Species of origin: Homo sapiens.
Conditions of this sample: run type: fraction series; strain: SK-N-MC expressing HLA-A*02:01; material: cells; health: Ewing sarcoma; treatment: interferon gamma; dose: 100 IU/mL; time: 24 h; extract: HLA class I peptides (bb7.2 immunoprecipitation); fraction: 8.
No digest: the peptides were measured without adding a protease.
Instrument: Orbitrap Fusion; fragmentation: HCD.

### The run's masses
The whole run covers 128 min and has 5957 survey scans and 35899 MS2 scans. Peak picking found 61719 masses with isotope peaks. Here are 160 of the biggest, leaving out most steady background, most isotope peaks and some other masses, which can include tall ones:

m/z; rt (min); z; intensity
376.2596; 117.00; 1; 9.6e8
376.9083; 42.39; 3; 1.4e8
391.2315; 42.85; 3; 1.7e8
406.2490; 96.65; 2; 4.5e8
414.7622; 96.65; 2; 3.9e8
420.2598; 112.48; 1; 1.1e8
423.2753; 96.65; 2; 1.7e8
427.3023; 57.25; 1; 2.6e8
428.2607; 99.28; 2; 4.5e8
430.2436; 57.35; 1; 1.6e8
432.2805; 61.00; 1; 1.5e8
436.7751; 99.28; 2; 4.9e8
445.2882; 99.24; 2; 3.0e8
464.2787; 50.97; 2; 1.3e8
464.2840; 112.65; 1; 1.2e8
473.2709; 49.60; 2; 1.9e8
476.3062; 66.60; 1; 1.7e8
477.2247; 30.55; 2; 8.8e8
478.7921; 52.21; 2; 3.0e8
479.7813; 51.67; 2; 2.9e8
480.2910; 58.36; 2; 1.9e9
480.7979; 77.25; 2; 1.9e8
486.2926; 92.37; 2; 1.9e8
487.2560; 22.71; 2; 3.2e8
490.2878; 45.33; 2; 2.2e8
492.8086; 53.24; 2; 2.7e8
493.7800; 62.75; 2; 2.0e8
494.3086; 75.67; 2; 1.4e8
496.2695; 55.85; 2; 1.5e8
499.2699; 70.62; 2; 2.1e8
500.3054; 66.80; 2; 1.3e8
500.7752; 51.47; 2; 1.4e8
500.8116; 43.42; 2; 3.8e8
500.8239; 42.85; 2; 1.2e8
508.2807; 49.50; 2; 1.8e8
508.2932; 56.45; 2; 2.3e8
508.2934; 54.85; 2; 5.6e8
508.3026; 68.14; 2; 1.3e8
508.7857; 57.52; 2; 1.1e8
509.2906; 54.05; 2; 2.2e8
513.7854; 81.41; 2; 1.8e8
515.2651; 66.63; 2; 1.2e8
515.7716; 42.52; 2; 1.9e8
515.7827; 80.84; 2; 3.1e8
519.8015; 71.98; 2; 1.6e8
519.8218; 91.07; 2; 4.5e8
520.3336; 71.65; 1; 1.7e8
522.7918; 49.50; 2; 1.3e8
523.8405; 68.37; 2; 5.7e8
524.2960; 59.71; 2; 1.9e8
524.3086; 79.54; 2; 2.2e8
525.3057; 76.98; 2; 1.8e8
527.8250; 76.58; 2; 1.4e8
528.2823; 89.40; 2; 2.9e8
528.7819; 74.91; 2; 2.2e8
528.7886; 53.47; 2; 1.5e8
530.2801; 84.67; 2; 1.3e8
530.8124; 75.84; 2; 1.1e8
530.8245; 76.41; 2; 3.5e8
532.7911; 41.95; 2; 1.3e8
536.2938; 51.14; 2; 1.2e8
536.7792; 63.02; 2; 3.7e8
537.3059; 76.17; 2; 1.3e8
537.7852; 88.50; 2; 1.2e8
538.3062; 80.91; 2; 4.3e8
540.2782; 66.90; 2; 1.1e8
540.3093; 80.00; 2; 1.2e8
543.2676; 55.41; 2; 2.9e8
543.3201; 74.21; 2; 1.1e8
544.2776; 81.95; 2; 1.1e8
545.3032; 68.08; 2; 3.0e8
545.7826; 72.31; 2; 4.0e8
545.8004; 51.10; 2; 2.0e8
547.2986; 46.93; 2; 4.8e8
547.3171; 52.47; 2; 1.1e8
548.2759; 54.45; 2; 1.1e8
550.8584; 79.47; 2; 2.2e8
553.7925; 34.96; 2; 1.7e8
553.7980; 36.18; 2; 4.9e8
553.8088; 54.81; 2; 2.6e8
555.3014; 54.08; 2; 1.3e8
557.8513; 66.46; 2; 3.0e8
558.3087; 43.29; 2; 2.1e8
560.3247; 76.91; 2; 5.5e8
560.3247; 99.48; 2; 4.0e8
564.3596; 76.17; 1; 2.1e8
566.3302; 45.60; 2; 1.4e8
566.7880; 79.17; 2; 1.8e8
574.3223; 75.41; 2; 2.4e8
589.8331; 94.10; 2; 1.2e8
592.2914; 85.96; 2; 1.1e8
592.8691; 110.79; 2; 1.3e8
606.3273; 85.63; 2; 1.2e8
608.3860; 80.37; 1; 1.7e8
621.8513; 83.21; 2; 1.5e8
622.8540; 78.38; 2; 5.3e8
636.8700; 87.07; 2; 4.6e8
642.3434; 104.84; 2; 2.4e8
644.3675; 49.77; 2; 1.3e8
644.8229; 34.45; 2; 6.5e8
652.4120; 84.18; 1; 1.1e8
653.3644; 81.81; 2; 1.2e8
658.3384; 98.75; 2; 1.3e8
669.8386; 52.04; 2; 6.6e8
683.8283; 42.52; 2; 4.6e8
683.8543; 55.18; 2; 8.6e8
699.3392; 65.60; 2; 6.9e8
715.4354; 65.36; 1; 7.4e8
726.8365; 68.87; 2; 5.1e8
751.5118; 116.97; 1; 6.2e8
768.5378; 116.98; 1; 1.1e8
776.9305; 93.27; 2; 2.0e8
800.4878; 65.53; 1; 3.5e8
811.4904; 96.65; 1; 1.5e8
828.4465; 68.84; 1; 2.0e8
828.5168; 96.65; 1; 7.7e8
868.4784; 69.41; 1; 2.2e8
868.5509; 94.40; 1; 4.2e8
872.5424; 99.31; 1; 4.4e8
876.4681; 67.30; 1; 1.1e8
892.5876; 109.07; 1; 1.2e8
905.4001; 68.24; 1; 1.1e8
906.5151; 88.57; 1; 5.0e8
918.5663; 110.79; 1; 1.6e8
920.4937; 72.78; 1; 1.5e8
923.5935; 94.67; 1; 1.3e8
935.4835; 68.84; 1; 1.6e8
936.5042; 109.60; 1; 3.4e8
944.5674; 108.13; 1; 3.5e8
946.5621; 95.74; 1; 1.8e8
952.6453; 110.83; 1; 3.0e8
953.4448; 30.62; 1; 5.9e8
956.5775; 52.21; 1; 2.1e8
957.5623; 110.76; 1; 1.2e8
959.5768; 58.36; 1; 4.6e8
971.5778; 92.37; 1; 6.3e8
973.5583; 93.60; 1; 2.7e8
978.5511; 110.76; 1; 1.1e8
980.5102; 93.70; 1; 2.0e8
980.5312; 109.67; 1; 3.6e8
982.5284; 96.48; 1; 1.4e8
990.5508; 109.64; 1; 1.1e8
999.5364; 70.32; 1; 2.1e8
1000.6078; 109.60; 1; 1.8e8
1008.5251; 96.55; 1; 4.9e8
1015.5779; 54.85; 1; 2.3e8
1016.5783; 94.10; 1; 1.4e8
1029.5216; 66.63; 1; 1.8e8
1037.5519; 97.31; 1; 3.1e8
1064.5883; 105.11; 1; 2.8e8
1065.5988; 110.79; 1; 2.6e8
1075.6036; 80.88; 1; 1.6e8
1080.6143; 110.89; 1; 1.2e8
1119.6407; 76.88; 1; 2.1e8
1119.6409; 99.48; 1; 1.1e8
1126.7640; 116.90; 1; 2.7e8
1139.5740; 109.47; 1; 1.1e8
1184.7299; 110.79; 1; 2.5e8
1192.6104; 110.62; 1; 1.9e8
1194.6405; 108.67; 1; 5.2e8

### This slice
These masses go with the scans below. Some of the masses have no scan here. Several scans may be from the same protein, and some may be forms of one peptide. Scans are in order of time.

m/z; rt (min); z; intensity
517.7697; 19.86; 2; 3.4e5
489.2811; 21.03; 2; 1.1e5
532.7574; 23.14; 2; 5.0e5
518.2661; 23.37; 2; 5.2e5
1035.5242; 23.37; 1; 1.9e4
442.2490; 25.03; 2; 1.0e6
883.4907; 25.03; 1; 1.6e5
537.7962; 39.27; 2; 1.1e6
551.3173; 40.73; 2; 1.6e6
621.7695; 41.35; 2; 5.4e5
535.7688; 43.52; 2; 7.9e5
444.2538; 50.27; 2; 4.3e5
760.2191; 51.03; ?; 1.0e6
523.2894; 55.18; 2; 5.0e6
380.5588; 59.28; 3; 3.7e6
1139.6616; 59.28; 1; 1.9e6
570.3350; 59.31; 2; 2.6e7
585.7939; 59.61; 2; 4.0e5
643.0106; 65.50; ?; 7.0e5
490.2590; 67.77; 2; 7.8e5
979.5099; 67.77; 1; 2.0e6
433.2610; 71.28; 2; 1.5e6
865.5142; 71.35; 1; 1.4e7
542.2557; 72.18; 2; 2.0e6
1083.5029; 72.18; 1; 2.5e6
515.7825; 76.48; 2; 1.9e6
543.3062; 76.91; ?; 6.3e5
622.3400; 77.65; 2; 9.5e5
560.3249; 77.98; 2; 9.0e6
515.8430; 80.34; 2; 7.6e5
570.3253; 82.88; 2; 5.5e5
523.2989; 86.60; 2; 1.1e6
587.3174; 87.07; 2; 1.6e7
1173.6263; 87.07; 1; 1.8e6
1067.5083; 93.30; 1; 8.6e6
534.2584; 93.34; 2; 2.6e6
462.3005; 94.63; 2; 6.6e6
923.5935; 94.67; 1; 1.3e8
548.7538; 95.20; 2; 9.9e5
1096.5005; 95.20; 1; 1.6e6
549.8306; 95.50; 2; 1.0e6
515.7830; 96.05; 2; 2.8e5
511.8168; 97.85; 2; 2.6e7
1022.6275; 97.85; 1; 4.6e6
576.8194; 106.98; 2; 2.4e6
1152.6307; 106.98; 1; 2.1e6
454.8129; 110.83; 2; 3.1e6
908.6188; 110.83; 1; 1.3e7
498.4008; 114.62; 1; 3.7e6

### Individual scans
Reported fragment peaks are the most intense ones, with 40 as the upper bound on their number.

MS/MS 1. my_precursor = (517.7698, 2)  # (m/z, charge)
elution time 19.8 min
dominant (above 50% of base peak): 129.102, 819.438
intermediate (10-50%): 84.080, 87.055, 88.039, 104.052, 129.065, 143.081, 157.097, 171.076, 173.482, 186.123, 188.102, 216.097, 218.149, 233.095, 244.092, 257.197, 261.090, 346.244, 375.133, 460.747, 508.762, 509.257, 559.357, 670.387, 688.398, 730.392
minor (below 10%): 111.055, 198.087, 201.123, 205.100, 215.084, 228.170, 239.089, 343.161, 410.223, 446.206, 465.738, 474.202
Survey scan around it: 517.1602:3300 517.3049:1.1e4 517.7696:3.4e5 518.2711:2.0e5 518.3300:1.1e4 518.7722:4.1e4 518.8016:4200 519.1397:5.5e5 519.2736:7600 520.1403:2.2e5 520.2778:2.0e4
Fragment matches: y2 +KA 218.149, y3 +K 346.244, y5 +NV 559.357, y6 +E 688.398, y7 +M 819.438, y7(2+) 410.223, y8(2+) +T 460.747, b2 +NT 216.097, y2-17 201.123, y6-18 670.387, b2-18 198.087, a1 87.055, a2 188.102, p-18(2+) 508.762, p-17(2+) 509.257, internal TM-28 205.100, internal TM-18 215.084, internal VK 228.170, internal TM 233.095, internal EN 244.092, internal KK 257.197, internal ME 261.090, internal ENV 343.161, internal MEN 375.133, internal MENV 474.202, imm(K-17) 84.080, imm(M) 104.052
Rank 1: NTMENVKKA
Match confidence: 99%
Not ruled out: none close

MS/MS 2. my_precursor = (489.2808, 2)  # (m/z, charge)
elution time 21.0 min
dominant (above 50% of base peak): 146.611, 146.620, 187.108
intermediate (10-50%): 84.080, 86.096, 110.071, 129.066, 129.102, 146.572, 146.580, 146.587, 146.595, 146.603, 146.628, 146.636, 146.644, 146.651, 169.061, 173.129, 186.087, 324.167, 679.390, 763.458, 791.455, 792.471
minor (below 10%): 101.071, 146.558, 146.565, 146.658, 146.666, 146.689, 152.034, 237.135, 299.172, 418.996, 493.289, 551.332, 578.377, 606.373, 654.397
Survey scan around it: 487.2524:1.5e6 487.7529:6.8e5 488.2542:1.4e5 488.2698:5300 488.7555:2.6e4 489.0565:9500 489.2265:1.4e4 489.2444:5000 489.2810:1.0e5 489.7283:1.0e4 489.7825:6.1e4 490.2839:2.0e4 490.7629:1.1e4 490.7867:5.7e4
Fragment matches: y2 +PA 187.108, y3 +H 324.167, y5 +KV 551.332, y6 +Q 679.390, y7 +I 792.471, b2 +GQ 186.087, b3 +I 299.172, b6 +QKV 654.397, b7 +H 791.455, b2-17 169.061, a7 763.458, internal QKVH 493.289, imm(K-17) 84.080, imm(L/I) 86.096, imm(Q) 101.071, imm(H) 110.071
Rank 1: GQIQKVHPA
Match confidence: 99%
Not ruled out: none close

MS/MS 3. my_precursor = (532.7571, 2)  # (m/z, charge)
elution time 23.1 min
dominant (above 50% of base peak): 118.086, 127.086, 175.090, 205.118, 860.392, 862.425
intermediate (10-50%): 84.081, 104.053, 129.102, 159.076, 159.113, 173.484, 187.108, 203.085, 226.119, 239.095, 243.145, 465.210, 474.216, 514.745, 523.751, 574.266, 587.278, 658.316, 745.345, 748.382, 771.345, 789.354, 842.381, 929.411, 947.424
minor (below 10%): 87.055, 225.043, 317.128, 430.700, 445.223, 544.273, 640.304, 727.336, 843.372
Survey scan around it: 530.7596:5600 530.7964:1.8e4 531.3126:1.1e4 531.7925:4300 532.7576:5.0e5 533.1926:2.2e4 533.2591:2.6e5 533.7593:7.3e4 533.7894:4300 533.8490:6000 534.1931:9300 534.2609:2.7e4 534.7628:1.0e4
Fragment matches: y1 +V 118.086, y2 +S 205.118, y8 748.382, y9 +N 862.425, b2 +AM 203.085, b3 +N 317.128, b4 +K 445.223, b5 +E 574.266, b8 +GGT 789.354, b9 +A 860.392, b9(2+) 430.700, b10 +S 947.424, b10(2+) 474.216, y2-18 187.108, b8-18 771.345, b9-18 842.381, b9-17 843.372, b10-18 929.411, b10-18(2+) 465.210, a2 175.090, p-18(2+) 523.751, internal GT 159.076, internal NK 243.145, imm(K-17) 84.081, imm(N) 87.055, imm(M) 104.053
Rank 1: AMNKEGGTASV
Match confidence: 99%
Not ruled out: none close

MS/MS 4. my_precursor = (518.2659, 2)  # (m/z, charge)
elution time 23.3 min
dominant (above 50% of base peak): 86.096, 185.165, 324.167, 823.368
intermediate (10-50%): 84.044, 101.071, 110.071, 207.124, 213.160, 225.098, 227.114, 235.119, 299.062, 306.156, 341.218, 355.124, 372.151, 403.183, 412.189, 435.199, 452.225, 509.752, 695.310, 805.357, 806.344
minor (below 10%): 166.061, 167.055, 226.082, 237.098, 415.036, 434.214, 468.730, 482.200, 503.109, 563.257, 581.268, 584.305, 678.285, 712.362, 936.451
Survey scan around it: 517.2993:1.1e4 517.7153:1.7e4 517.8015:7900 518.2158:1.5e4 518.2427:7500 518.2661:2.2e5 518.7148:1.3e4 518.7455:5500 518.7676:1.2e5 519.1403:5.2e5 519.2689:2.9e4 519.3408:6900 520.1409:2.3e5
Fragment matches: y2 +HA 227.114, y3 +P 324.167, y4 +Q 452.225, y5 +E 581.268, y6 +N 695.310, y7 +Q 823.368, y7(2+) 412.189, y8 +I 936.451, y8(2+) 468.730, b2 +VI 213.160, b3 +Q 341.218, b5 +NE 584.305, b6 +Q 712.362, y3-18 306.156, y4-18 434.214, y4-17 435.199, y5-18 563.257, y6-17 678.285, y7-18 805.357, y7-17 806.344, y7-18(2+) 403.183, a2 185.165, p-17(2+) 509.752, internal PH-28 207.124, internal PH 235.119, internal QNE 372.151, imm(E-18) 84.044, imm(L/I) 86.096, imm(Q) 101.071, imm(H) 110.071
Rank 1: VIQNEQPHA
Match confidence: 99%
Not ruled out: none close

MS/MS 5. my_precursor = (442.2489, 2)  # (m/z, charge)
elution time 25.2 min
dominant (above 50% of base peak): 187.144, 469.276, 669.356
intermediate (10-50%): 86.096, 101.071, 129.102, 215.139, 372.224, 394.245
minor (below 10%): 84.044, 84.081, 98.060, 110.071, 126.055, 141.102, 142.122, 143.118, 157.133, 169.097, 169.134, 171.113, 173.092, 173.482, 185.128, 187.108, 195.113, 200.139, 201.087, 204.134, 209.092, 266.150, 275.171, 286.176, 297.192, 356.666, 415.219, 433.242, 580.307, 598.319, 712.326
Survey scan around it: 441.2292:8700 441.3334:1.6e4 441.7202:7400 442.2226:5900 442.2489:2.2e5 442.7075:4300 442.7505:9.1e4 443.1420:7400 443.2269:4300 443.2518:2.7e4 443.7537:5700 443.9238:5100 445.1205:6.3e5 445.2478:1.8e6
Fragment matches: y2 +KG 204.134, y3 +A 275.171, y4 +P 372.224, y5 +P 469.276, y6 +E 598.319, y7 +A 669.356, b2 +TL 215.139, b3 +A 286.176, b4 +E 415.219, y2-17 187.108, y6-18 580.307, a2 187.144, p-18(2+) 433.242, internal PA-28 141.102, internal LA-28 157.133, internal PA 169.097, internal AE-28 173.092, internal LA 185.128, internal PP 195.113, internal AK 200.139, internal AE 201.087, internal PPA 266.150, internal PAK 297.192, internal PPAK 394.245, imm(E-18) 84.044, imm(K-17) 84.081, imm(L/I) 86.096
Rank 1: TLAEPPAKG
Match confidence: 99%
Not ruled out: none close

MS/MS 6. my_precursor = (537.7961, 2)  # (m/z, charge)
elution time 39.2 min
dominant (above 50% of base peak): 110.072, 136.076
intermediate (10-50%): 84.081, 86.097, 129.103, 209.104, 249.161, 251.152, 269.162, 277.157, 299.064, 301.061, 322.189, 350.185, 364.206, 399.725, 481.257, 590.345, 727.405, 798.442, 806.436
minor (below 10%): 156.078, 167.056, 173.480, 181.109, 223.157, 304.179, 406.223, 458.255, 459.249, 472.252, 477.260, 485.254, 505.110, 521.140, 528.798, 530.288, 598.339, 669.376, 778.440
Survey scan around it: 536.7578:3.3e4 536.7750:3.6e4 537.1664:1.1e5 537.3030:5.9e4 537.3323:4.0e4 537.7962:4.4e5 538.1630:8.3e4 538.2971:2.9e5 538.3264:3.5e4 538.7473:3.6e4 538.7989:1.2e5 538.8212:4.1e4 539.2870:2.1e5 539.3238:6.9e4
Fragment matches: y2 +HL 269.162, y3 +H 406.223, y4 +A 477.260, y5 +L 590.345, y6 +H 727.405, y6(2+) 364.206, y7 +A 798.442, y7(2+) 399.725, b2 +YL 277.157, b4 +AH 485.254, b5 +L 598.339, b6 +A 669.376, b7 +H 806.436, b8(2+) +H 472.252, y2-18 251.152, y4-18 459.249, a2 249.161, a7 778.440, p-18(2+) 528.798, internal AH-28 181.109, internal AH 209.104, internal LAH 322.189, imm(L/I) 86.097, imm(H) 110.072, imm(Y) 136.076
Rank 1: YLAHLAHHL
Match confidence: 99%
Not ruled out: none close

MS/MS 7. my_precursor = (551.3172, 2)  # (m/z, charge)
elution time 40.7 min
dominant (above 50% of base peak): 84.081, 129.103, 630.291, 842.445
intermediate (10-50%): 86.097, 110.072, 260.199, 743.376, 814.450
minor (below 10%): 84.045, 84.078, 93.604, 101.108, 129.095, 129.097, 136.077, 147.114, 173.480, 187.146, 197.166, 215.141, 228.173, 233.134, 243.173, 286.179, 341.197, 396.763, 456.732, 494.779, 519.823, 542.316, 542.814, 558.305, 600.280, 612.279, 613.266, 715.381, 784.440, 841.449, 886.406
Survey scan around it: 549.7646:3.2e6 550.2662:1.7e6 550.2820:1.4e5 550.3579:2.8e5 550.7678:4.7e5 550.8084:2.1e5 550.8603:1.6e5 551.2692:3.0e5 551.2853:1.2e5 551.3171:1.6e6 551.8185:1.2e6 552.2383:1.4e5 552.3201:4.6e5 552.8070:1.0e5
Fragment matches: y2 +KL 260.199, b3 +SPR 341.197, b6 +SSD 630.291, b7 +L 743.376, b8 +V 842.445, y2-17 243.173, b6-18 612.279, b6-17 613.266, a7 715.381, a8 814.450, p-18(2+) 542.316, p-17(2+) 542.814, internal VK 228.173, imm(K-17) 84.081, imm(L/I) 86.097, imm(K) 101.108
Rank 1: SPRSSDLVKL
Match confidence: 90%
Not ruled out: none close

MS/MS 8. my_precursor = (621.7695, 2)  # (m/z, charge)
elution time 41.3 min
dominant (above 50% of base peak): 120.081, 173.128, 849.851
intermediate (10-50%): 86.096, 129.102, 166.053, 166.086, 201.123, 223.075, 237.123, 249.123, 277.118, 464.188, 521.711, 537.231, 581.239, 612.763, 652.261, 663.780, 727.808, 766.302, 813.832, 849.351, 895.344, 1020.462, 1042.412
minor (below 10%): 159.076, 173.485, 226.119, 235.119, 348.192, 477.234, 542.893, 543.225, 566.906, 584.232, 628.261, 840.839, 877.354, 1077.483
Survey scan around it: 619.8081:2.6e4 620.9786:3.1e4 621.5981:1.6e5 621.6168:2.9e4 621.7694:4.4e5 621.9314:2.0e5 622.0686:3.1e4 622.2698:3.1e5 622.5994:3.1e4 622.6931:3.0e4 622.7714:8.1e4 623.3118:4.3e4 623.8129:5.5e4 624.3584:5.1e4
Fragment matches: y1 +M[Oxidation] 166.053, y2 +G 223.075, y5 +KDA 537.231, y6 +D 652.261, y7 +N 766.302, y8 +E 895.344, y9 +F 1042.412, y9(2+) 521.711, b2 +SL 201.123, b3 +F 348.192, b4 +E 477.234, b9 1020.462, b10 +G 1077.483, y2-64 159.076, a2 173.128, p-18(2+) 612.763, internal FE-28 249.123, internal FE 277.118, imm(L/I) 86.096, imm(F) 120.081
Rank 1: SLFENDKDAGM[Oxidation]
Match confidence: 99%
Not ruled out: none close

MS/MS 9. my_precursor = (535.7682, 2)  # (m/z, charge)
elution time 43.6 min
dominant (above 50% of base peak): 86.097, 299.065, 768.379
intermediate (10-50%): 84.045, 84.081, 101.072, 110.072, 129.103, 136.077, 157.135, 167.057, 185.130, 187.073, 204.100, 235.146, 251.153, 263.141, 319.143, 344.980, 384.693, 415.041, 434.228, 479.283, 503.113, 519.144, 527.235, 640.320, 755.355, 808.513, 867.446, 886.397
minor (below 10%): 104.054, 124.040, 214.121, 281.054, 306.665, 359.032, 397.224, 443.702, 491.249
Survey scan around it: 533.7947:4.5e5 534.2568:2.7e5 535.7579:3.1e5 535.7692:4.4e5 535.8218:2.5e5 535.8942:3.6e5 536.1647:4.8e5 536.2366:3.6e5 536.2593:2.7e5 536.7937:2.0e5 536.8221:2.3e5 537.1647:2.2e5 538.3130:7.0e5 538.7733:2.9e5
Fragment matches: no ion series assigned
Rank 1: no confident match

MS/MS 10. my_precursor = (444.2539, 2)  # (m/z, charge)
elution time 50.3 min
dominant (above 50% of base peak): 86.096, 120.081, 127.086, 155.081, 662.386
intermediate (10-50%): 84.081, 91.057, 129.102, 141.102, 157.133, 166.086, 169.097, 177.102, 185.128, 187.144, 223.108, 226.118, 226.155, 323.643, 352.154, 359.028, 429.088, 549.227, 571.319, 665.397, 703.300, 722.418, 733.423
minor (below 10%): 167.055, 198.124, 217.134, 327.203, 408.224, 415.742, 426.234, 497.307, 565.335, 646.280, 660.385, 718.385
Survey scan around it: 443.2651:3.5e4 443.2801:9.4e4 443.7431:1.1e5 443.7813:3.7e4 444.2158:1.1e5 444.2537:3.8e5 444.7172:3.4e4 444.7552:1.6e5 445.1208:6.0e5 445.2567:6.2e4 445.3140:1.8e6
Fragment matches: y1 +F 166.086, y2 +G 223.108, y5 +KTL 565.335, y6 +P 662.386, y7 +A 733.423, y8(2+) +P 415.742, b2 +GP 155.081, b3 +A 226.118, b7 665.397, b8 +G 722.418, b5-18(2+) 217.134, a2 127.086, a3 198.124, internal PA-28 141.102, internal PA 169.097, internal PK 226.155, internal PKT 327.203, internal PKTLG 497.307, imm(K-17) 84.081, imm(L/I) 86.096, imm(F) 120.081
Rank 1: GPAPKTLGF
Match confidence: 99%
Not ruled out: none close

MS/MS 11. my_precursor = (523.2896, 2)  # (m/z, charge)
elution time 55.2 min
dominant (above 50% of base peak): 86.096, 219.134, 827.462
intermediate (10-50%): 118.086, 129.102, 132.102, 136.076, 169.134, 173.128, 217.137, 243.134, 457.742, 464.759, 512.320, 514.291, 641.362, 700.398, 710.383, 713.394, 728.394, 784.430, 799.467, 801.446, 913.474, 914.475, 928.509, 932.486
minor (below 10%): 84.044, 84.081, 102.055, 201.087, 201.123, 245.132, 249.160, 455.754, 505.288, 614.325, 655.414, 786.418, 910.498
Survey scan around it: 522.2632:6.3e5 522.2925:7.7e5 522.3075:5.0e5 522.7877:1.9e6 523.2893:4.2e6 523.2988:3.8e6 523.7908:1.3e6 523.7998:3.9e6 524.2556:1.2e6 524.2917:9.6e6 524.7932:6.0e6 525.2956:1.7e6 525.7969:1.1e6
Fragment matches: y1 +I 132.102, y7 801.446, y8 +M 932.486, b2 +IM 245.132, b7 786.418, b8 +Q 914.475, b8(2+) 457.742, y2-17 243.134, a2 217.137, imm(Q-17) 84.044, imm(K-17) 84.081, imm(L/I) 86.096
Rank 1: IMDNKLAQI
Match confidence: 99%
Not ruled out: none close
Likely co-fragmented peptide: RLIEESVTV (2+), giving y1 118.086, y2 219.134, b4 512.320, b5 641.362, b6 728.394, b7 827.462, b8 928.509

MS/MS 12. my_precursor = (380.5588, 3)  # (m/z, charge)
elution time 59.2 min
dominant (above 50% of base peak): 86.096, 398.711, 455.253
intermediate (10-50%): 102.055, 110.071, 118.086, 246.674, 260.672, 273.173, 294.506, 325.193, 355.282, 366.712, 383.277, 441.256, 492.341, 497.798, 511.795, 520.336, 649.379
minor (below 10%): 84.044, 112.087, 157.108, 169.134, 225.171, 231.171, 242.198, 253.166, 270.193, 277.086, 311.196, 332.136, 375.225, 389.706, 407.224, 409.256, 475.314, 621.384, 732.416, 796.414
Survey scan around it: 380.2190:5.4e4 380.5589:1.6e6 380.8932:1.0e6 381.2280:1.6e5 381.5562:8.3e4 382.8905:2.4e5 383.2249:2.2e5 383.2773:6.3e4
Fragment matches: y1 +V 118.086, y2 +L 231.171, b2 +RL 270.193, b3 +L 383.277, b4 +H 520.336, b4(2+) 260.672, b5 +E 649.379, b5(2+) 325.193, b6 +M[Oxidation] 796.414, b6(2+) 398.711, b7(2+) +I 455.253, b8(2+) +L 511.795, b2-17 253.166, b6-64 732.416, b6-18(2+) 389.706, a2 242.198, a3 355.282, a4 492.341, a5 621.384, internal EM[Oxidation] 277.086, imm(E-18) 84.044, imm(L/I) 86.096, imm(E) 102.055, imm(H) 110.071, imm(R-17) 112.087
Rank 1: RLLHEM[Oxidation]ILV
Match confidence: 99%
Not ruled out: none close

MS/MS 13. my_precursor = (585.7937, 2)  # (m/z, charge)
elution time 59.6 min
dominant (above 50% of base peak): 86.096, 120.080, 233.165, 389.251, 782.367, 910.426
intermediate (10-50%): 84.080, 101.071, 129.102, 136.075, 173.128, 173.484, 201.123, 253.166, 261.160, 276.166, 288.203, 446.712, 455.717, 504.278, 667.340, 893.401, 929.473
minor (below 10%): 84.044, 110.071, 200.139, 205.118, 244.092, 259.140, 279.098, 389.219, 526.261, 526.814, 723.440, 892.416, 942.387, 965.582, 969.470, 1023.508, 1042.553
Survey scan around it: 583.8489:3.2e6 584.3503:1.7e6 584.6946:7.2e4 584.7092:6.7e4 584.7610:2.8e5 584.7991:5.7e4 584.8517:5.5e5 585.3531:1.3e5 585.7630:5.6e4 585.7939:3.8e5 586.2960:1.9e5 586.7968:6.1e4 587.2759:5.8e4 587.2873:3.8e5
Fragment matches: y2 +RT 276.166, y3 +I 389.251, y4 +D 504.278, y5 +Y 667.340, y6 +D 782.367, y7 +Q 910.426, y7(2+) 455.717, y8 +L 1023.508, b2 +FL 261.160, b3 +Q 389.219, b8(2+) 526.261, y2-17 259.140, y7-18 892.416, y7-17 893.401, y7-18(2+) 446.712, a2 233.165, internal QD 244.092, internal DY 279.098, imm(Q-17) 84.044, imm(L/I) 86.096, imm(Q) 101.071, imm(F) 120.080, imm(Y) 136.075
Rank 1: FLQDYDIRT
Match confidence: 99%
Not ruled out: none close

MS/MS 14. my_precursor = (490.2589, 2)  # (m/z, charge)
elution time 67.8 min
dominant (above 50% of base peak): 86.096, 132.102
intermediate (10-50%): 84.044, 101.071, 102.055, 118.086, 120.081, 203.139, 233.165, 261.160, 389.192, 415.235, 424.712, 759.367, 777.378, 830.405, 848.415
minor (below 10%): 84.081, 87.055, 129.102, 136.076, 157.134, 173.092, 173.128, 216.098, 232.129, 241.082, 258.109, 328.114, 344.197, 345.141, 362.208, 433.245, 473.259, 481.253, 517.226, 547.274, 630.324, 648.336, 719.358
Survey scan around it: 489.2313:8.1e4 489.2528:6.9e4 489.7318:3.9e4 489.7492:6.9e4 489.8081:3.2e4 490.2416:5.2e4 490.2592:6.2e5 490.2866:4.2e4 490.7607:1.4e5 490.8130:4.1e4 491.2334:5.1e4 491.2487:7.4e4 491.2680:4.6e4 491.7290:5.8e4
Fragment matches: y1 +L 132.102, y2 +A 203.139, y5 +SQE 547.274, y7 +TA 719.358, b2 +FL 261.160, b3 +T 362.208, b4 +A 433.245, b6 +SQ 648.336, b7 +E 777.378, b8 +A 848.415, b3-18 344.197, b4-18 415.235, b6-18 630.324, b7-18 759.367, b8-18 830.405, a2 233.165, p-18(2+) 481.253, internal TA 173.092, internal SQ 216.098, internal QE 258.109, internal SQE 345.141, imm(E-18) 84.044, imm(L/I) 86.096, imm(Q) 101.071, imm(E) 102.055, imm(F) 120.081
Rank 1: FLTASQEAL
Match confidence: 99%
Not ruled out: none close

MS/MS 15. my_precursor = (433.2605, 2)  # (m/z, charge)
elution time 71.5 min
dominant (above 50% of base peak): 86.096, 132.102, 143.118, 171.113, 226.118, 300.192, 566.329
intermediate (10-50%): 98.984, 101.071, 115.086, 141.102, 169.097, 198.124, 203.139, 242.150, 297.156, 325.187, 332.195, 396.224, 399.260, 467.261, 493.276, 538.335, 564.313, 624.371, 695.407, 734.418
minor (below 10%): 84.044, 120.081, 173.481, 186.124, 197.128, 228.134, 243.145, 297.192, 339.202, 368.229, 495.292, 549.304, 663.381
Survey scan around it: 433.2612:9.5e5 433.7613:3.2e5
Fragment matches: y1 +L 132.102, y2 +A 203.139, y3 +P 300.192, y4 +V 399.260, y6 +PQ 624.371, y7 +A 695.407, b2 +AV 171.113, b3 +A 242.150, b4 +P 339.202, b5 +Q 467.261, b6 +V 566.329, b7 +P 663.381, b8 +A 734.418, b6-17 549.304, a2 143.118, a6 538.335, internal AP-28 141.102, internal AP 169.097, internal VP 197.128, internal PQ-28 198.124, internal PQ 226.118, internal QV 228.134, internal APQ 297.156, internal PQV 325.187, internal VAPQ 396.224, internal PQVPA 493.276, imm(Q-17) 84.044, imm(L/I) 86.096, imm(Q) 101.071
Rank 1: AVAPQVPAL
Match confidence: 98%
Not ruled out: none close

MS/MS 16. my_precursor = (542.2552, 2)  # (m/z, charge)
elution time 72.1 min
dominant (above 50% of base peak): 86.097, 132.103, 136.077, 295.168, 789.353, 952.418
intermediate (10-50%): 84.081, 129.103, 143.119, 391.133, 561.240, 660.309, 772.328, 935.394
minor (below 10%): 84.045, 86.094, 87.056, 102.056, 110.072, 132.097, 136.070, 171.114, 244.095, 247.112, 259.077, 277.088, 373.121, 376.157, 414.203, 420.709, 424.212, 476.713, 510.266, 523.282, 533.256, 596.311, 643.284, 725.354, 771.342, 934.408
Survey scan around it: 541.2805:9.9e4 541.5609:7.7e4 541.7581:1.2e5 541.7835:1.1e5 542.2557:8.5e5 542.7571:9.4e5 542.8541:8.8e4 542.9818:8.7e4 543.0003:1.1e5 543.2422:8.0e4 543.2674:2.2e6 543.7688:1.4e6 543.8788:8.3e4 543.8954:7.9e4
Fragment matches: y1 +I 132.103, y2 +Y 295.168, y3 +E 424.212, y4 +V 523.282, b2 +GL 171.114, b4 +NE 414.203, b5 +M[Oxidation] 561.240, b6 +V 660.309, b7 +E 789.353, b8 +Y 952.418, b6-64 596.311, b6-17 643.284, b7-64 725.354, b7-18 771.342, b7-17 772.328, b8-18 934.408, b8-17 935.394, a2 143.119, p-18(2+) 533.256, internal NE 244.095, internal M[Oxidation]V 247.112, internal EM[Oxidation]-18 259.077, internal EM[Oxidation] 277.088, internal NEM[Oxidation]-18 373.121, internal EM[Oxidation]V 376.157, internal NEM[Oxidation] 391.133, imm(E-18) 84.045, imm(L/I) 86.097, imm(N) 87.056, imm(E) 102.056, imm(Y) 136.077
Rank 1: GLNEM[Oxidation]VEYI
Match confidence: 99%
Not ruled out: none close

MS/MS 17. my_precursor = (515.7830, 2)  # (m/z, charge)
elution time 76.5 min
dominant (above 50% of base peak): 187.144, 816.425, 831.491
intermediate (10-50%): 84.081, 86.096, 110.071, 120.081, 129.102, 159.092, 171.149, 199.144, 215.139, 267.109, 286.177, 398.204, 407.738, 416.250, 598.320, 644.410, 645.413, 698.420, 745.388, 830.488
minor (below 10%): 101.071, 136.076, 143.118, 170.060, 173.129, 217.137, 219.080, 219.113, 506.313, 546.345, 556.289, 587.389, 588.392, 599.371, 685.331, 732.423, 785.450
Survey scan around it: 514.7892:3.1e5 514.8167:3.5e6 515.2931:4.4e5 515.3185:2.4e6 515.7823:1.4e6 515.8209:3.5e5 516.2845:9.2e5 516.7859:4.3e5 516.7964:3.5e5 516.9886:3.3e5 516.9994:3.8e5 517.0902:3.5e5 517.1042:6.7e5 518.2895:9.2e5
Fragment matches: y3 +HEL 398.204, y5 +SI 598.320, y6 +F 745.388, y7 +A 816.425, b2 +TL 215.139, b3 +A 286.177, a2 187.144, internal AF 219.113, internal HE 267.109, imm(L/I) 86.096, imm(H) 110.071, imm(F) 120.081
Rank 1: TLAFSIHEL
Match confidence: 99%
Not ruled out: none close

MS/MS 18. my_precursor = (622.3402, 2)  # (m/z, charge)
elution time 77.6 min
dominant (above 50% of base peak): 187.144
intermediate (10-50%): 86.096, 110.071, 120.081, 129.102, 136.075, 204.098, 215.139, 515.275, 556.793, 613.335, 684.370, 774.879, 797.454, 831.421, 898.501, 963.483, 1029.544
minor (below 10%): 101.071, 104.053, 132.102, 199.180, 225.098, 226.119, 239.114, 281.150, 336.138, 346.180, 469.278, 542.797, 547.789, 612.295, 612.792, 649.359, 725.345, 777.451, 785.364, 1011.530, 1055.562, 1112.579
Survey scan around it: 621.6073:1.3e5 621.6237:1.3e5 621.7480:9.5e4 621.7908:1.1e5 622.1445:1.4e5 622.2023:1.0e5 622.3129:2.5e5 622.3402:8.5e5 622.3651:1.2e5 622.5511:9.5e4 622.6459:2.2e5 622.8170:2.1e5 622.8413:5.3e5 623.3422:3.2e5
Fragment matches: y1 +L 132.102, y4 +HSL 469.278, y6 +NT 684.370, y7 +L 797.454, y8 +T 898.501, y9 +M 1029.544, y9(2+) 515.275, b2 +TL 215.139, b3 +M 346.180, b10 1112.579, b10(2+) 556.793, y9-18 1011.530, b10-18(2+) 547.789, a2 187.144, p-18(2+) 613.335, internal HS 225.098, internal TH 239.114, imm(L/I) 86.096, imm(M) 104.053, imm(H) 110.071
Rank 1: TLMTLNTHSLL
Match confidence: 99%
Not ruled out: none close

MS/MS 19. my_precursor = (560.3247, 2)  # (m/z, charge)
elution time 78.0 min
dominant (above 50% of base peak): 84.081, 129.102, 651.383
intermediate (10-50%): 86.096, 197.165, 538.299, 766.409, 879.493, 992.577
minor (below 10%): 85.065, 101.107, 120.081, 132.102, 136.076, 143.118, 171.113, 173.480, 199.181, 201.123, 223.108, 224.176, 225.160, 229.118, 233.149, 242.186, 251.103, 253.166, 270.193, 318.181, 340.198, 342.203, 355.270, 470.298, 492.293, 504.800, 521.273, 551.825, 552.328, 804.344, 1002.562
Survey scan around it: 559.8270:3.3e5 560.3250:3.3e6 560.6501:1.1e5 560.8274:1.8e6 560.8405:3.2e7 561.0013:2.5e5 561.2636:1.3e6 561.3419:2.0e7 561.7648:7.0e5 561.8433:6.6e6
Fragment matches: no ion series assigned
Rank 1: unidentified

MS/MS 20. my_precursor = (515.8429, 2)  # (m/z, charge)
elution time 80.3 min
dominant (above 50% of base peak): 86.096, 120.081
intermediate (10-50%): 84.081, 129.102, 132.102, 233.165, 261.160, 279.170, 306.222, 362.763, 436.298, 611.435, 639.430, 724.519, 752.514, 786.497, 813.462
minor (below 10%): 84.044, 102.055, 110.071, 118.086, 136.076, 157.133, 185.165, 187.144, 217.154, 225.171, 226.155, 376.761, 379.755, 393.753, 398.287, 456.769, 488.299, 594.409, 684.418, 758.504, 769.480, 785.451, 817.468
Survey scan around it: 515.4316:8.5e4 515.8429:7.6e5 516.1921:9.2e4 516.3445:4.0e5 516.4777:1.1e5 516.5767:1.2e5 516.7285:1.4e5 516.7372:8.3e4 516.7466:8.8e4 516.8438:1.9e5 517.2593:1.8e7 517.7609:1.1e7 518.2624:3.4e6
Fragment matches: y1 +L 132.102, y2 +F 279.170, b3 +RLK 398.287, b6 +LGA 639.430, b7 +I 752.514, b7(2+) 376.761, y2-18 261.160, a6 611.435, a7 724.519, imm(K-17) 84.081, imm(L/I) 86.096, imm(F) 120.081
Rank 1: RLKLGAIFL
Match confidence: 98%
Not ruled out: none close

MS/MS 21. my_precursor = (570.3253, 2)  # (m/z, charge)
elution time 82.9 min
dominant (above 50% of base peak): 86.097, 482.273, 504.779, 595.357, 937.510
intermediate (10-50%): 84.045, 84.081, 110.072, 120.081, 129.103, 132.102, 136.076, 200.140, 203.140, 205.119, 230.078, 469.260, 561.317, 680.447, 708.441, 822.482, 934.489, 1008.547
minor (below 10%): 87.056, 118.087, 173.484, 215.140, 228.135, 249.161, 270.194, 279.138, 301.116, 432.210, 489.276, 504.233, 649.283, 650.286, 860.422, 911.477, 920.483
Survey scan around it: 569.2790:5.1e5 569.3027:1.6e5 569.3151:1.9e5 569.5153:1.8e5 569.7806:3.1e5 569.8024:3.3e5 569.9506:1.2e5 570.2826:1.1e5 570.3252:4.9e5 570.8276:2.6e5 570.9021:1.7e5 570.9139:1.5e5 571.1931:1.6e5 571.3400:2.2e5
Fragment matches: y1 +L 132.102, y2 +A 203.140, y4 +ND 432.210, b2 +RL 270.194, b4 +PD 482.273, b5 +L 595.357, b6 +I 708.441, b7 +N 822.482, b8 +D 937.510, b8(2+) 469.260, b9 +A 1008.547, b9(2+) 504.779, b8-17 920.483, a6 680.447, p-18(2+) 561.317, internal IN-28 200.140, internal IN 228.135, internal ND 230.078, internal NDA 301.116, imm(L/I) 86.097, imm(N) 87.056
Rank 1: RLPDLINDAL
Match confidence: 99%
Not ruled out: none close

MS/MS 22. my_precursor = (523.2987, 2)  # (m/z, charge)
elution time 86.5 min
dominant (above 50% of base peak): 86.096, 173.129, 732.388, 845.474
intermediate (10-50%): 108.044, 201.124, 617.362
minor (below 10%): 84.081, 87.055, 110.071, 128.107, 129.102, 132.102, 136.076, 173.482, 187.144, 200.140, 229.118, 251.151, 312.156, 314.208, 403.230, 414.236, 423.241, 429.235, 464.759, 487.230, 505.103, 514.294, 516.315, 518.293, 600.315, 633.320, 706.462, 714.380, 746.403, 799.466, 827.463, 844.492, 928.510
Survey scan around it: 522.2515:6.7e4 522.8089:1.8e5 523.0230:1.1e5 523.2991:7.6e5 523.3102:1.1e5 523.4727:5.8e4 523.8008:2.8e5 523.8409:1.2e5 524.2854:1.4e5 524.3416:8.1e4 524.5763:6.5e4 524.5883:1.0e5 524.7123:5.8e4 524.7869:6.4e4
Fragment matches: y3 +REV 403.230, y4 +L 516.315, y5 +T 617.362, y6 +D 732.388, y7 +L 845.474, y7(2+) 423.241, b2 +SL 201.124, b3 +L 314.208, b4 +D 429.235, b7 +TLR 799.466, b8 +E 928.510, b8(2+) 464.759, y2-18 229.118, y6-18 714.380, y7-18 827.463, y7-18(2+) 414.236, a2 173.129, p-18(2+) 514.294, imm(L/I) 86.096
Rank 1: SLLDTLREV
Match confidence: 99%
Not ruled out: none close

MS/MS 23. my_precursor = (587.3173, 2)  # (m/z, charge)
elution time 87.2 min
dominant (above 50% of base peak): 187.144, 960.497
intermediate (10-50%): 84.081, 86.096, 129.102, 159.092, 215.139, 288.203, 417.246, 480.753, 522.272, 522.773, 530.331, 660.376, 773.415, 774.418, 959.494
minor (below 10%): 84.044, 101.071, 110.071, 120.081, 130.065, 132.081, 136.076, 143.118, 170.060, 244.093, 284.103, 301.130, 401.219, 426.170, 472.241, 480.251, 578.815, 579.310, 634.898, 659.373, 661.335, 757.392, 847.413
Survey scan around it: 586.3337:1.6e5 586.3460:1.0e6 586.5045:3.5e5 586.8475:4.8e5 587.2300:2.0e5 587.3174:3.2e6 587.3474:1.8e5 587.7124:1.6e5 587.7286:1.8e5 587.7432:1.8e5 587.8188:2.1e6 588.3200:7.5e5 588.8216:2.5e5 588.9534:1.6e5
Fragment matches: y2 +RL 288.203, y3 +E 417.246, y4 +I 530.331, y5 +E 659.373, y6 +N 773.415, y7 +W 959.494, y7(2+) 480.251, b2 +TL 215.139, b3 +W 401.219, b6 +NEI 757.392, a2 187.144, internal NE 244.093, internal WN 301.130, imm(E-18) 84.044, imm(L/I) 86.096, imm(W) 159.092
Rank 1: TLWNEIERL
Match confidence: 99%
Not ruled out: none close

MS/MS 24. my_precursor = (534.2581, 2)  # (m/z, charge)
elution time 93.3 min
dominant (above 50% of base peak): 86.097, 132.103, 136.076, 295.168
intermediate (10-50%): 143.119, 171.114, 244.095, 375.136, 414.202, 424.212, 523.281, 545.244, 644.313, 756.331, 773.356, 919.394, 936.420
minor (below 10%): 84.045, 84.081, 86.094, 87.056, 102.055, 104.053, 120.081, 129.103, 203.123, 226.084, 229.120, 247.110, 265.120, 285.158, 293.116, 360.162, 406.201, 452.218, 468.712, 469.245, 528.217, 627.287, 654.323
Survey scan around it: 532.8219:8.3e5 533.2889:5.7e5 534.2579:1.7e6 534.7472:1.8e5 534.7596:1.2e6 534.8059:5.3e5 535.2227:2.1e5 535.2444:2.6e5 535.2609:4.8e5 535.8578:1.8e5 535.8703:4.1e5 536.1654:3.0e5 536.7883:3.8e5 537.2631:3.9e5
Compared with scan 16, this peptide measures about 15.99 Da lighter. Shared peaks include scan 16's b2, b4, y1, y2, y3 and y4. Moved by the same mass: scan 16's b5 to 545.244, b6 to 644.313, b7 to 773.356, b8 to 936.420.
Fragment matches: y1 +I 132.103, y2 +Y 295.168, y3 +E 424.212, y4 +V 523.281, y5 +M 654.323, b2 +GL 171.114, b3 +N 285.158, b4 +E 414.202, b5 +M 545.244, b6 +V 644.313, b7 +E 773.356, b8 +Y 936.420, y3-18 406.201, b5-17 528.217, b6-17 627.287, b7-17 756.331, b8-17 919.394, a2 143.119, internal NE-18 226.084, internal VE 229.120, internal NE 244.095, internal EY-28 265.120, internal EY 293.116, internal EMV 360.162, internal NEM 375.136, imm(E-18) 84.045, imm(L/I) 86.097, imm(N) 87.056, imm(E) 102.055, imm(M) 104.053, imm(Y) 136.076
Rank 1: GLNEMVEYI
Match confidence: 99%
Not ruled out: none close

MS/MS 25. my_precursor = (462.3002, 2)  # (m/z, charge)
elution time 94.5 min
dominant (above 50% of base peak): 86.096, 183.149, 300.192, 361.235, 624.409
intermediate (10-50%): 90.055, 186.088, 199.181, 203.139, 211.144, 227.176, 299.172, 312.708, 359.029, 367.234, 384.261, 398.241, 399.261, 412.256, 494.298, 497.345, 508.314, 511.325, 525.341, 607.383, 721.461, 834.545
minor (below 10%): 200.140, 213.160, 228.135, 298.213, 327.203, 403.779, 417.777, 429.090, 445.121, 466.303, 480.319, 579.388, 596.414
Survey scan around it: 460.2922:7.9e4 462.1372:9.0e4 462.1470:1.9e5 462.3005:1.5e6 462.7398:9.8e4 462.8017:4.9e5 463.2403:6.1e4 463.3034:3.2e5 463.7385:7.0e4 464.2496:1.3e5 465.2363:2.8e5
Fragment matches: y1 +A 90.055, y2 +I 203.139, y3 +P 300.192, y4 +V 399.261, b2 +LL 227.176, b3 +A 298.213, b4 +N 412.256, b5 +I 525.341, b6 +V 624.409, b7 +P 721.461, b8 +I 834.545, b5-17 508.314, b6-17 607.383, a2 199.181, a4 384.261, a5 497.345, a6 596.414, internal PI-28 183.149, internal AN 186.088, internal NI-28 200.140, internal PI 211.144, internal IV 213.160, internal NI 228.135, internal LAN 299.172, internal NIV 327.203, internal ANIV 398.241, imm(L/I) 86.096
Rank 1: LLANIVPIA
Match confidence: 98%
Not ruled out: none close

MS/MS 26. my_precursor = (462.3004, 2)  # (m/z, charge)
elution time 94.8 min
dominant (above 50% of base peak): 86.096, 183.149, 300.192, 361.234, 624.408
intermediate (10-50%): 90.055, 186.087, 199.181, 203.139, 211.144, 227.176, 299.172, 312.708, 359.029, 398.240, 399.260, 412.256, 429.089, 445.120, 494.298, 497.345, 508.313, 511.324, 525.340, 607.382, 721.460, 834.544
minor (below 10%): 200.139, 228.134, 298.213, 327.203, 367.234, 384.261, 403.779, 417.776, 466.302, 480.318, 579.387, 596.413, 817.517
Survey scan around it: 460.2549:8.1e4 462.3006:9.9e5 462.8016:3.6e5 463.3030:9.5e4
Same precursor as scan 25 and at about the same time. Shared peaks include that scan's b5, b6, b7, b8, y1, y2, y3 and y4.
Fragment matches: y1 +A 90.055, y2 +I 203.139, y3 +P 300.192, y4 +V 399.260, b2 +LL 227.176, b3 +A 298.213, b4 +N 412.256, b5 +I 525.340, b6 +V 624.408, b7 +P 721.460, b8 +I 834.544, b5-17 508.313, b6-17 607.382, b8-17 817.517, a2 199.181, a4 384.261, a5 497.345, a6 596.413, internal PI-28 183.149, internal AN 186.087, internal NI-28 200.139, internal PI 211.144, internal NI 228.134, internal LAN 299.172, internal NIV 327.203, internal ANIV 398.240, imm(L/I) 86.096
Rank 1: LLANIVPIA
Match confidence: 98%
Not ruled out: none close

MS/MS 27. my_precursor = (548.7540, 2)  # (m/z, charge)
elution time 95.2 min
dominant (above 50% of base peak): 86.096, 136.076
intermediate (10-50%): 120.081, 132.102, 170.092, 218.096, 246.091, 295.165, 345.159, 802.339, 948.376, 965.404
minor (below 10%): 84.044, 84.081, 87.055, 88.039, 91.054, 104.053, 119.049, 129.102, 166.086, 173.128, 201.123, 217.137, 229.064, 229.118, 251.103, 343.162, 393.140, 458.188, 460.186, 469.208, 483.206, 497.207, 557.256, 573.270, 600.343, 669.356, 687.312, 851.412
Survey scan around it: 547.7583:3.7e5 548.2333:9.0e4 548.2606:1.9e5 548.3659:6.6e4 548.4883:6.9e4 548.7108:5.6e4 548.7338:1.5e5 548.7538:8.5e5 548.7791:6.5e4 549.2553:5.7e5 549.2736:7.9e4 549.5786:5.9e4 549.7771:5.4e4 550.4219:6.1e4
Fragment matches: y1 +L 132.102, y2 +Y 295.165, y7 851.412, b2 +NM 246.091, b3 +V 345.159, b4 +D 460.186, b5 +L 573.270, b6 +N 687.312, b7 +D 802.339, b8 +Y 965.404, b2-17 229.064, b8-17 948.376, a1 87.055, a2 218.096, internal DL-28 201.123, internal DL 229.118, internal DLN 343.162, internal NDY 393.140, internal DLND 458.188, imm(L/I) 86.096, imm(D) 88.039, imm(M) 104.053, imm(Y) 136.076
Rank 1: NMVDLNDYL
Match confidence: 99%
Not ruled out: none close

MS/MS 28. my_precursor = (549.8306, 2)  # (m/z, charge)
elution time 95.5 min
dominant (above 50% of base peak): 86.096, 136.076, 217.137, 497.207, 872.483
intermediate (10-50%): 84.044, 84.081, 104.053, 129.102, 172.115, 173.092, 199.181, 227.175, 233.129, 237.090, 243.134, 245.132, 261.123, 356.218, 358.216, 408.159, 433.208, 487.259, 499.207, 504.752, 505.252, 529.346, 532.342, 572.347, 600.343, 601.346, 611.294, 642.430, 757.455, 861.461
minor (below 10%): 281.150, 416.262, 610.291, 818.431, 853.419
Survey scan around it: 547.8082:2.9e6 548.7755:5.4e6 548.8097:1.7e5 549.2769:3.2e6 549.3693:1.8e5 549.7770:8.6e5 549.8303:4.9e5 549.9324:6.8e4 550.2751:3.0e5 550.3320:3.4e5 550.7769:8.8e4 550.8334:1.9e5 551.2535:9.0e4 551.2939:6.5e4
Fragment matches: y3 +QRL 416.262, y4 +L 529.346, y5 +I 642.430, y6 +D 757.455, y7 +D 872.483, b2 +LL 227.175, a2 199.181, imm(Q-17) 84.044, imm(L/I) 86.096
Rank 1: LLDDILQRL
Match confidence: 99%
Not ruled out: none close
Likely co-fragmented peptide: MLLEIPYM[Oxidation]A (2+), giving y2 237.090, b2 245.132, b3 358.216, b4 487.259, y4 497.207, b5 600.343, y5 610.291

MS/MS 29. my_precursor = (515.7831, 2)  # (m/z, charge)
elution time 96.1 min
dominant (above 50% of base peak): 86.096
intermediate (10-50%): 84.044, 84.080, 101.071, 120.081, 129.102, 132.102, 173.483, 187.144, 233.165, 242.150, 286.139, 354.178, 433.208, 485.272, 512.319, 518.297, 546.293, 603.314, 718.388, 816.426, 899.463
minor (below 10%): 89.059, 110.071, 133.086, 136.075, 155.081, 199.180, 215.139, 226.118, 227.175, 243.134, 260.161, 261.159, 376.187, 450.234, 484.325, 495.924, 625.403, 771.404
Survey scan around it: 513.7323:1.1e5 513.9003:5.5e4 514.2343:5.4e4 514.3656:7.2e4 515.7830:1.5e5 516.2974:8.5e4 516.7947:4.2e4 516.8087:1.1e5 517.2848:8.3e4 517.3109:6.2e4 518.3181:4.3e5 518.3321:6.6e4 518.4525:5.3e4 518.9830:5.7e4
Fragment matches: y1 +I 132.102, y2 +Q 260.161, y5 +GPA 485.272, b2 +FL 261.159, b3 +D 376.187, b4 +G 433.208, b5 +L 546.293, b6 +G 603.314, b8 +PA 771.404, b9 +Q 899.463, y2-18 242.150, y2-17 243.134, a2 233.165, a5 518.297, internal GP 155.081, internal GPA 226.118, internal LDG 286.139, internal GPAQ 354.178, imm(Q-17) 84.044, imm(L/I) 86.096, imm(Q) 101.071, imm(F) 120.081
Rank 1: FLDGLGPAQI
Match confidence: 50%
Not ruled out: FLDGLGPAQL [50%]

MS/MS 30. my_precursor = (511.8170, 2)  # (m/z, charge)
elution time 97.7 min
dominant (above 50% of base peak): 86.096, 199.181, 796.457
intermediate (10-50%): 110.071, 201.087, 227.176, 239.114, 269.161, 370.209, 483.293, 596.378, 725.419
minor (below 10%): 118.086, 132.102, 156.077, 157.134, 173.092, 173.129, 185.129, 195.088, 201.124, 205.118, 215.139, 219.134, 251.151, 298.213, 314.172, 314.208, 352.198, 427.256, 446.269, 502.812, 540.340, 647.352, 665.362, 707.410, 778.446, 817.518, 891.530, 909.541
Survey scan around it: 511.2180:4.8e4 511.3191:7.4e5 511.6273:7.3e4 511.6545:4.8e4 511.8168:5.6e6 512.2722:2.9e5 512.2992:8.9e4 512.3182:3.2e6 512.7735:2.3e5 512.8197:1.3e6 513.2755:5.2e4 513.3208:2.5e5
Fragment matches: y1 +L 132.102, y2 +H 269.161, y3 +T 370.209, y4 +L 483.293, y5 +L 596.378, y6 +E 725.419, y7 +A 796.457, y8 +L 909.541, b2 +LL 227.176, b3 +A 298.213, b4 +E 427.256, b5 +L 540.340, b8 +LTH 891.530, b8(2+) 446.269, y2-18 251.151, y3-18 352.198, y6-18 707.410, y7-18 778.446, a2 199.181, p-18(2+) 502.812, internal LA-28 157.134, internal AE-28 173.092, internal LA 185.129, internal AE 201.087, internal LT 215.139, internal TH 239.114, internal LAE 314.172, imm(L/I) 86.096, imm(H) 110.071
Rank 1: LLAELLTHL
Match confidence: 99%
Not ruled out: none close

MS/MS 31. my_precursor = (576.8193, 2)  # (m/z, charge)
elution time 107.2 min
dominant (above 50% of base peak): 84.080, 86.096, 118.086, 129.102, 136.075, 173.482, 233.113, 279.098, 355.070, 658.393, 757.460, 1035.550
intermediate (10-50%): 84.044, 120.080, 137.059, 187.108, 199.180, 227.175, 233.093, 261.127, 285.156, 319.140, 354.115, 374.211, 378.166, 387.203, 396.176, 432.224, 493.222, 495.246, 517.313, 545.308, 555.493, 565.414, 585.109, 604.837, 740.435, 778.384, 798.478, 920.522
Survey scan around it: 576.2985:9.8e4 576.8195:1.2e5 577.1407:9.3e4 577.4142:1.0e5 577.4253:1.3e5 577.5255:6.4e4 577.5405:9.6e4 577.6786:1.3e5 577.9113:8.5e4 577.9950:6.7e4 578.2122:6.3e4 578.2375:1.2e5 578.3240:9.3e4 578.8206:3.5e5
Fragment matches: y1 +V 118.086, y2 +D 233.113, y3 +Y 396.176, y4 +V 495.246, b2 +II 227.175, b5 +FGN 545.308, b6 +I 658.393, b7 +V 757.460, b8 +Y 920.522, b9 +D 1035.550, y3-18 378.166, b7-17 740.435, a2 199.180, a5 517.313, internal YD 279.098, internal GNI 285.156, internal FGN 319.140, internal IFGN 432.224, imm(L/I) 86.096, imm(F) 120.080, imm(Y) 136.075
Rank 1: IIFGNIVYDV
Match confidence: 99%
Not ruled out: none close

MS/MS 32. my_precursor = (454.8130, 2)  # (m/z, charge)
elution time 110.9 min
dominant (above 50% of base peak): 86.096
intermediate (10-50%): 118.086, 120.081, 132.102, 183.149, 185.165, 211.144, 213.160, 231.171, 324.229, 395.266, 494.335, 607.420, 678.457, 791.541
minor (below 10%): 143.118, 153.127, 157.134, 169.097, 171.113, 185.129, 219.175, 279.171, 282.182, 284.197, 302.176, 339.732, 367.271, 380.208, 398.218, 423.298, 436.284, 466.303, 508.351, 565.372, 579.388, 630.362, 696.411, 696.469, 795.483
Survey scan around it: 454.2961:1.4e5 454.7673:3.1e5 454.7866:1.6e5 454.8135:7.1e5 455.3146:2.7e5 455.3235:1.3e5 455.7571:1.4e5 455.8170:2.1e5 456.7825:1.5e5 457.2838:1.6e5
Fragment matches: y1 +V 118.086, y2 +L 231.171, y7 696.469, b2 +VL 213.160, b3 +A 284.197, b5 +PL 494.335, b6 +I 607.420, b7 +A 678.457, b8 +L 791.541, a2 185.165, internal LA-28 157.134, internal AP 169.097, internal PL-28 183.149, internal LA 185.129, internal PL 211.144, internal LAP 282.182, internal PLI 324.229, internal LAPL 395.266, internal PLIAL 508.351, imm(L/I) 86.096
Rank 1: VLAPLIALV
Match confidence: 90%
Not ruled out: VALLPLAIV [5%]

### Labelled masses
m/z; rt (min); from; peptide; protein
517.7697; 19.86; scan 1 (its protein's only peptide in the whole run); NTMENVKKA; SF1 (rests on one peptide)
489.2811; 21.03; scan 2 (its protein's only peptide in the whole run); GQIQKVHPA; DNA2 (rests on one peptide)
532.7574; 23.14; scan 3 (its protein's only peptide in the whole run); AMNKEGGTASV; SAMD1 (rests on one peptide)
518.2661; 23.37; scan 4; VIQNEQPHA; HLTF
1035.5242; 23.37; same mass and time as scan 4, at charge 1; VIQNEQPHA; HLTF
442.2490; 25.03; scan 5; TLAEPPAKG; NOL6
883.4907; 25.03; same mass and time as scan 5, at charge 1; TLAEPPAKG; NOL6
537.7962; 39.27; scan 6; YLAHLAHHL; NOL6
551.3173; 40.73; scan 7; SPRSSDLVKL; INTS7
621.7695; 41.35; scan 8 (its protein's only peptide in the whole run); SLFENDKDAGM[Oxidation]; LUZP1 (rests on one peptide)
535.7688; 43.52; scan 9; unknown; -
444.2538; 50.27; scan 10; GPAPKTLGF; HLTF
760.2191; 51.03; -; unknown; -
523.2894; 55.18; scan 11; IMDNKLAQI; HLTF
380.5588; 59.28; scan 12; RLLHEM[Oxidation]ILV; COPB1
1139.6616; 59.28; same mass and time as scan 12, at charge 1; RLLHEM[Oxidation]ILV; COPB1
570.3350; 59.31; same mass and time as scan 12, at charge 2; RLLHEM[Oxidation]ILV; COPB1
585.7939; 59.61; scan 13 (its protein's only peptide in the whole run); FLQDYDIRT; CAMSAP2 (rests on one peptide)
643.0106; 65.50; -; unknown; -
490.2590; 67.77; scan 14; FLTASQEAL; PPP2R5D
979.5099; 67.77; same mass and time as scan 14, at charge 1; FLTASQEAL; PPP2R5D
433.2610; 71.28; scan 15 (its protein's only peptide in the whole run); AVAPQVPAL; FAM118B (rests on one peptide)
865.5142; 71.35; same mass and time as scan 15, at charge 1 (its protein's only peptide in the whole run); AVAPQVPAL; FAM118B (rests on one peptide)
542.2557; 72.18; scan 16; GLNEM[Oxidation]VEYI; PPP2R5D
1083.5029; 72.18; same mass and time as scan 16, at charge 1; GLNEM[Oxidation]VEYI; PPP2R5D
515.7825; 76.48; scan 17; TLAFSIHEL; PPP4R1
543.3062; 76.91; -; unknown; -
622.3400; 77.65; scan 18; TLMTLNTHSLL; MT-ND4L
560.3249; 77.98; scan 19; unknown; -
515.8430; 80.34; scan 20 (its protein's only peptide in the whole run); RLKLGAIFL; RNGTT (rests on one peptide)
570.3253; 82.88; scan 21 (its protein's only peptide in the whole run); RLPDLINDAL; NRXN3 (rests on one peptide)
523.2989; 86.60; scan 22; SLLDTLREV; PPP4R1
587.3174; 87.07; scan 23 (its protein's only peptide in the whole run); TLWNEIERL; STK16 (rests on one peptide)
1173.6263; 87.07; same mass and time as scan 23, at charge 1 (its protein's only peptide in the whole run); TLWNEIERL; STK16 (rests on one peptide)
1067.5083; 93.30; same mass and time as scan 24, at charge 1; GLNEMVEYI; PPP2R5D
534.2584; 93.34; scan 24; GLNEMVEYI; PPP2R5D
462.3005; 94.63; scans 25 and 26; LLANIVPIA; MT-ND4L
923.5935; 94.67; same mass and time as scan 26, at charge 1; LLANIVPIA; MT-ND4L
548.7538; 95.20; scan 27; NMVDLNDYL; COPB1
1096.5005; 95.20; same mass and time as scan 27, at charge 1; NMVDLNDYL; COPB1
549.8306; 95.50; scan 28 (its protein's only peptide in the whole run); LLDDILQRL; CCDC126 (rests on one peptide)
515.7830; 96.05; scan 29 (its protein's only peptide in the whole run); FLDGLGPAQI (I or L uncertain); RIMS3 (or a close relative) (rests on one peptide)
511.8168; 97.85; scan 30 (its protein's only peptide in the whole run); LLAELLTHL; TBRG4 (rests on one peptide)
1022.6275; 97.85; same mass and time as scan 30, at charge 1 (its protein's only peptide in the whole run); LLAELLTHL; TBRG4 (rests on one peptide)
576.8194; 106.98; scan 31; IIFGNIVYDV; COPB1
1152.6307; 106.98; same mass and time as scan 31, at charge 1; IIFGNIVYDV; COPB1
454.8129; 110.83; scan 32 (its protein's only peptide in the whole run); VLAPLIALV; TMX2 (rests on one peptide)
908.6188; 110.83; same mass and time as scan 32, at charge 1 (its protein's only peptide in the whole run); VLAPLIALV; TMX2 (rests on one peptide)
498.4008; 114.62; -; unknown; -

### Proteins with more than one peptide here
- Scans 4, 10 and 11: 3 peptides of Helicase-like transcription factor (HLTF, Q14527). These scans cover residues 122-130, 172-180 and 787-795 of its 1009 residues.
- Scans 5 and 6: 2 peptides of Nucleolar protein 6 (NOL6, Q9H6R4). These scans cover residues 40-48 and 206-214 of its 1146 residues.
- Scans 12, 27 and 31: 3 peptides of Coatomer subunit beta (COPB1, P53618). These scans cover residues 93-101, 798-807 and 858-866 of its 953 residues.
- Scans 14, 16 and 24: 2 peptides of Serine/threonine-protein phosphatase 2A 56 kDa regulatory subunit delta isoform (PPP2R5D, Q14738). These scans cover residues 148-156 and 594-602 of its 602 residues.
- Scans 17 and 22: 2 peptides of Serine/threonine-protein phosphatase 4 regulatory subunit 1 (PPP4R1, Q8TF05). These scans cover residues 69-77 and 682-690 of its 950 residues.
- Scans 18, 25 and 26: 2 peptides of NADH-ubiquinone oxidoreductase chain 4L (MT-ND4L, P03901). These scans cover residues 45-62 of its 98 residues.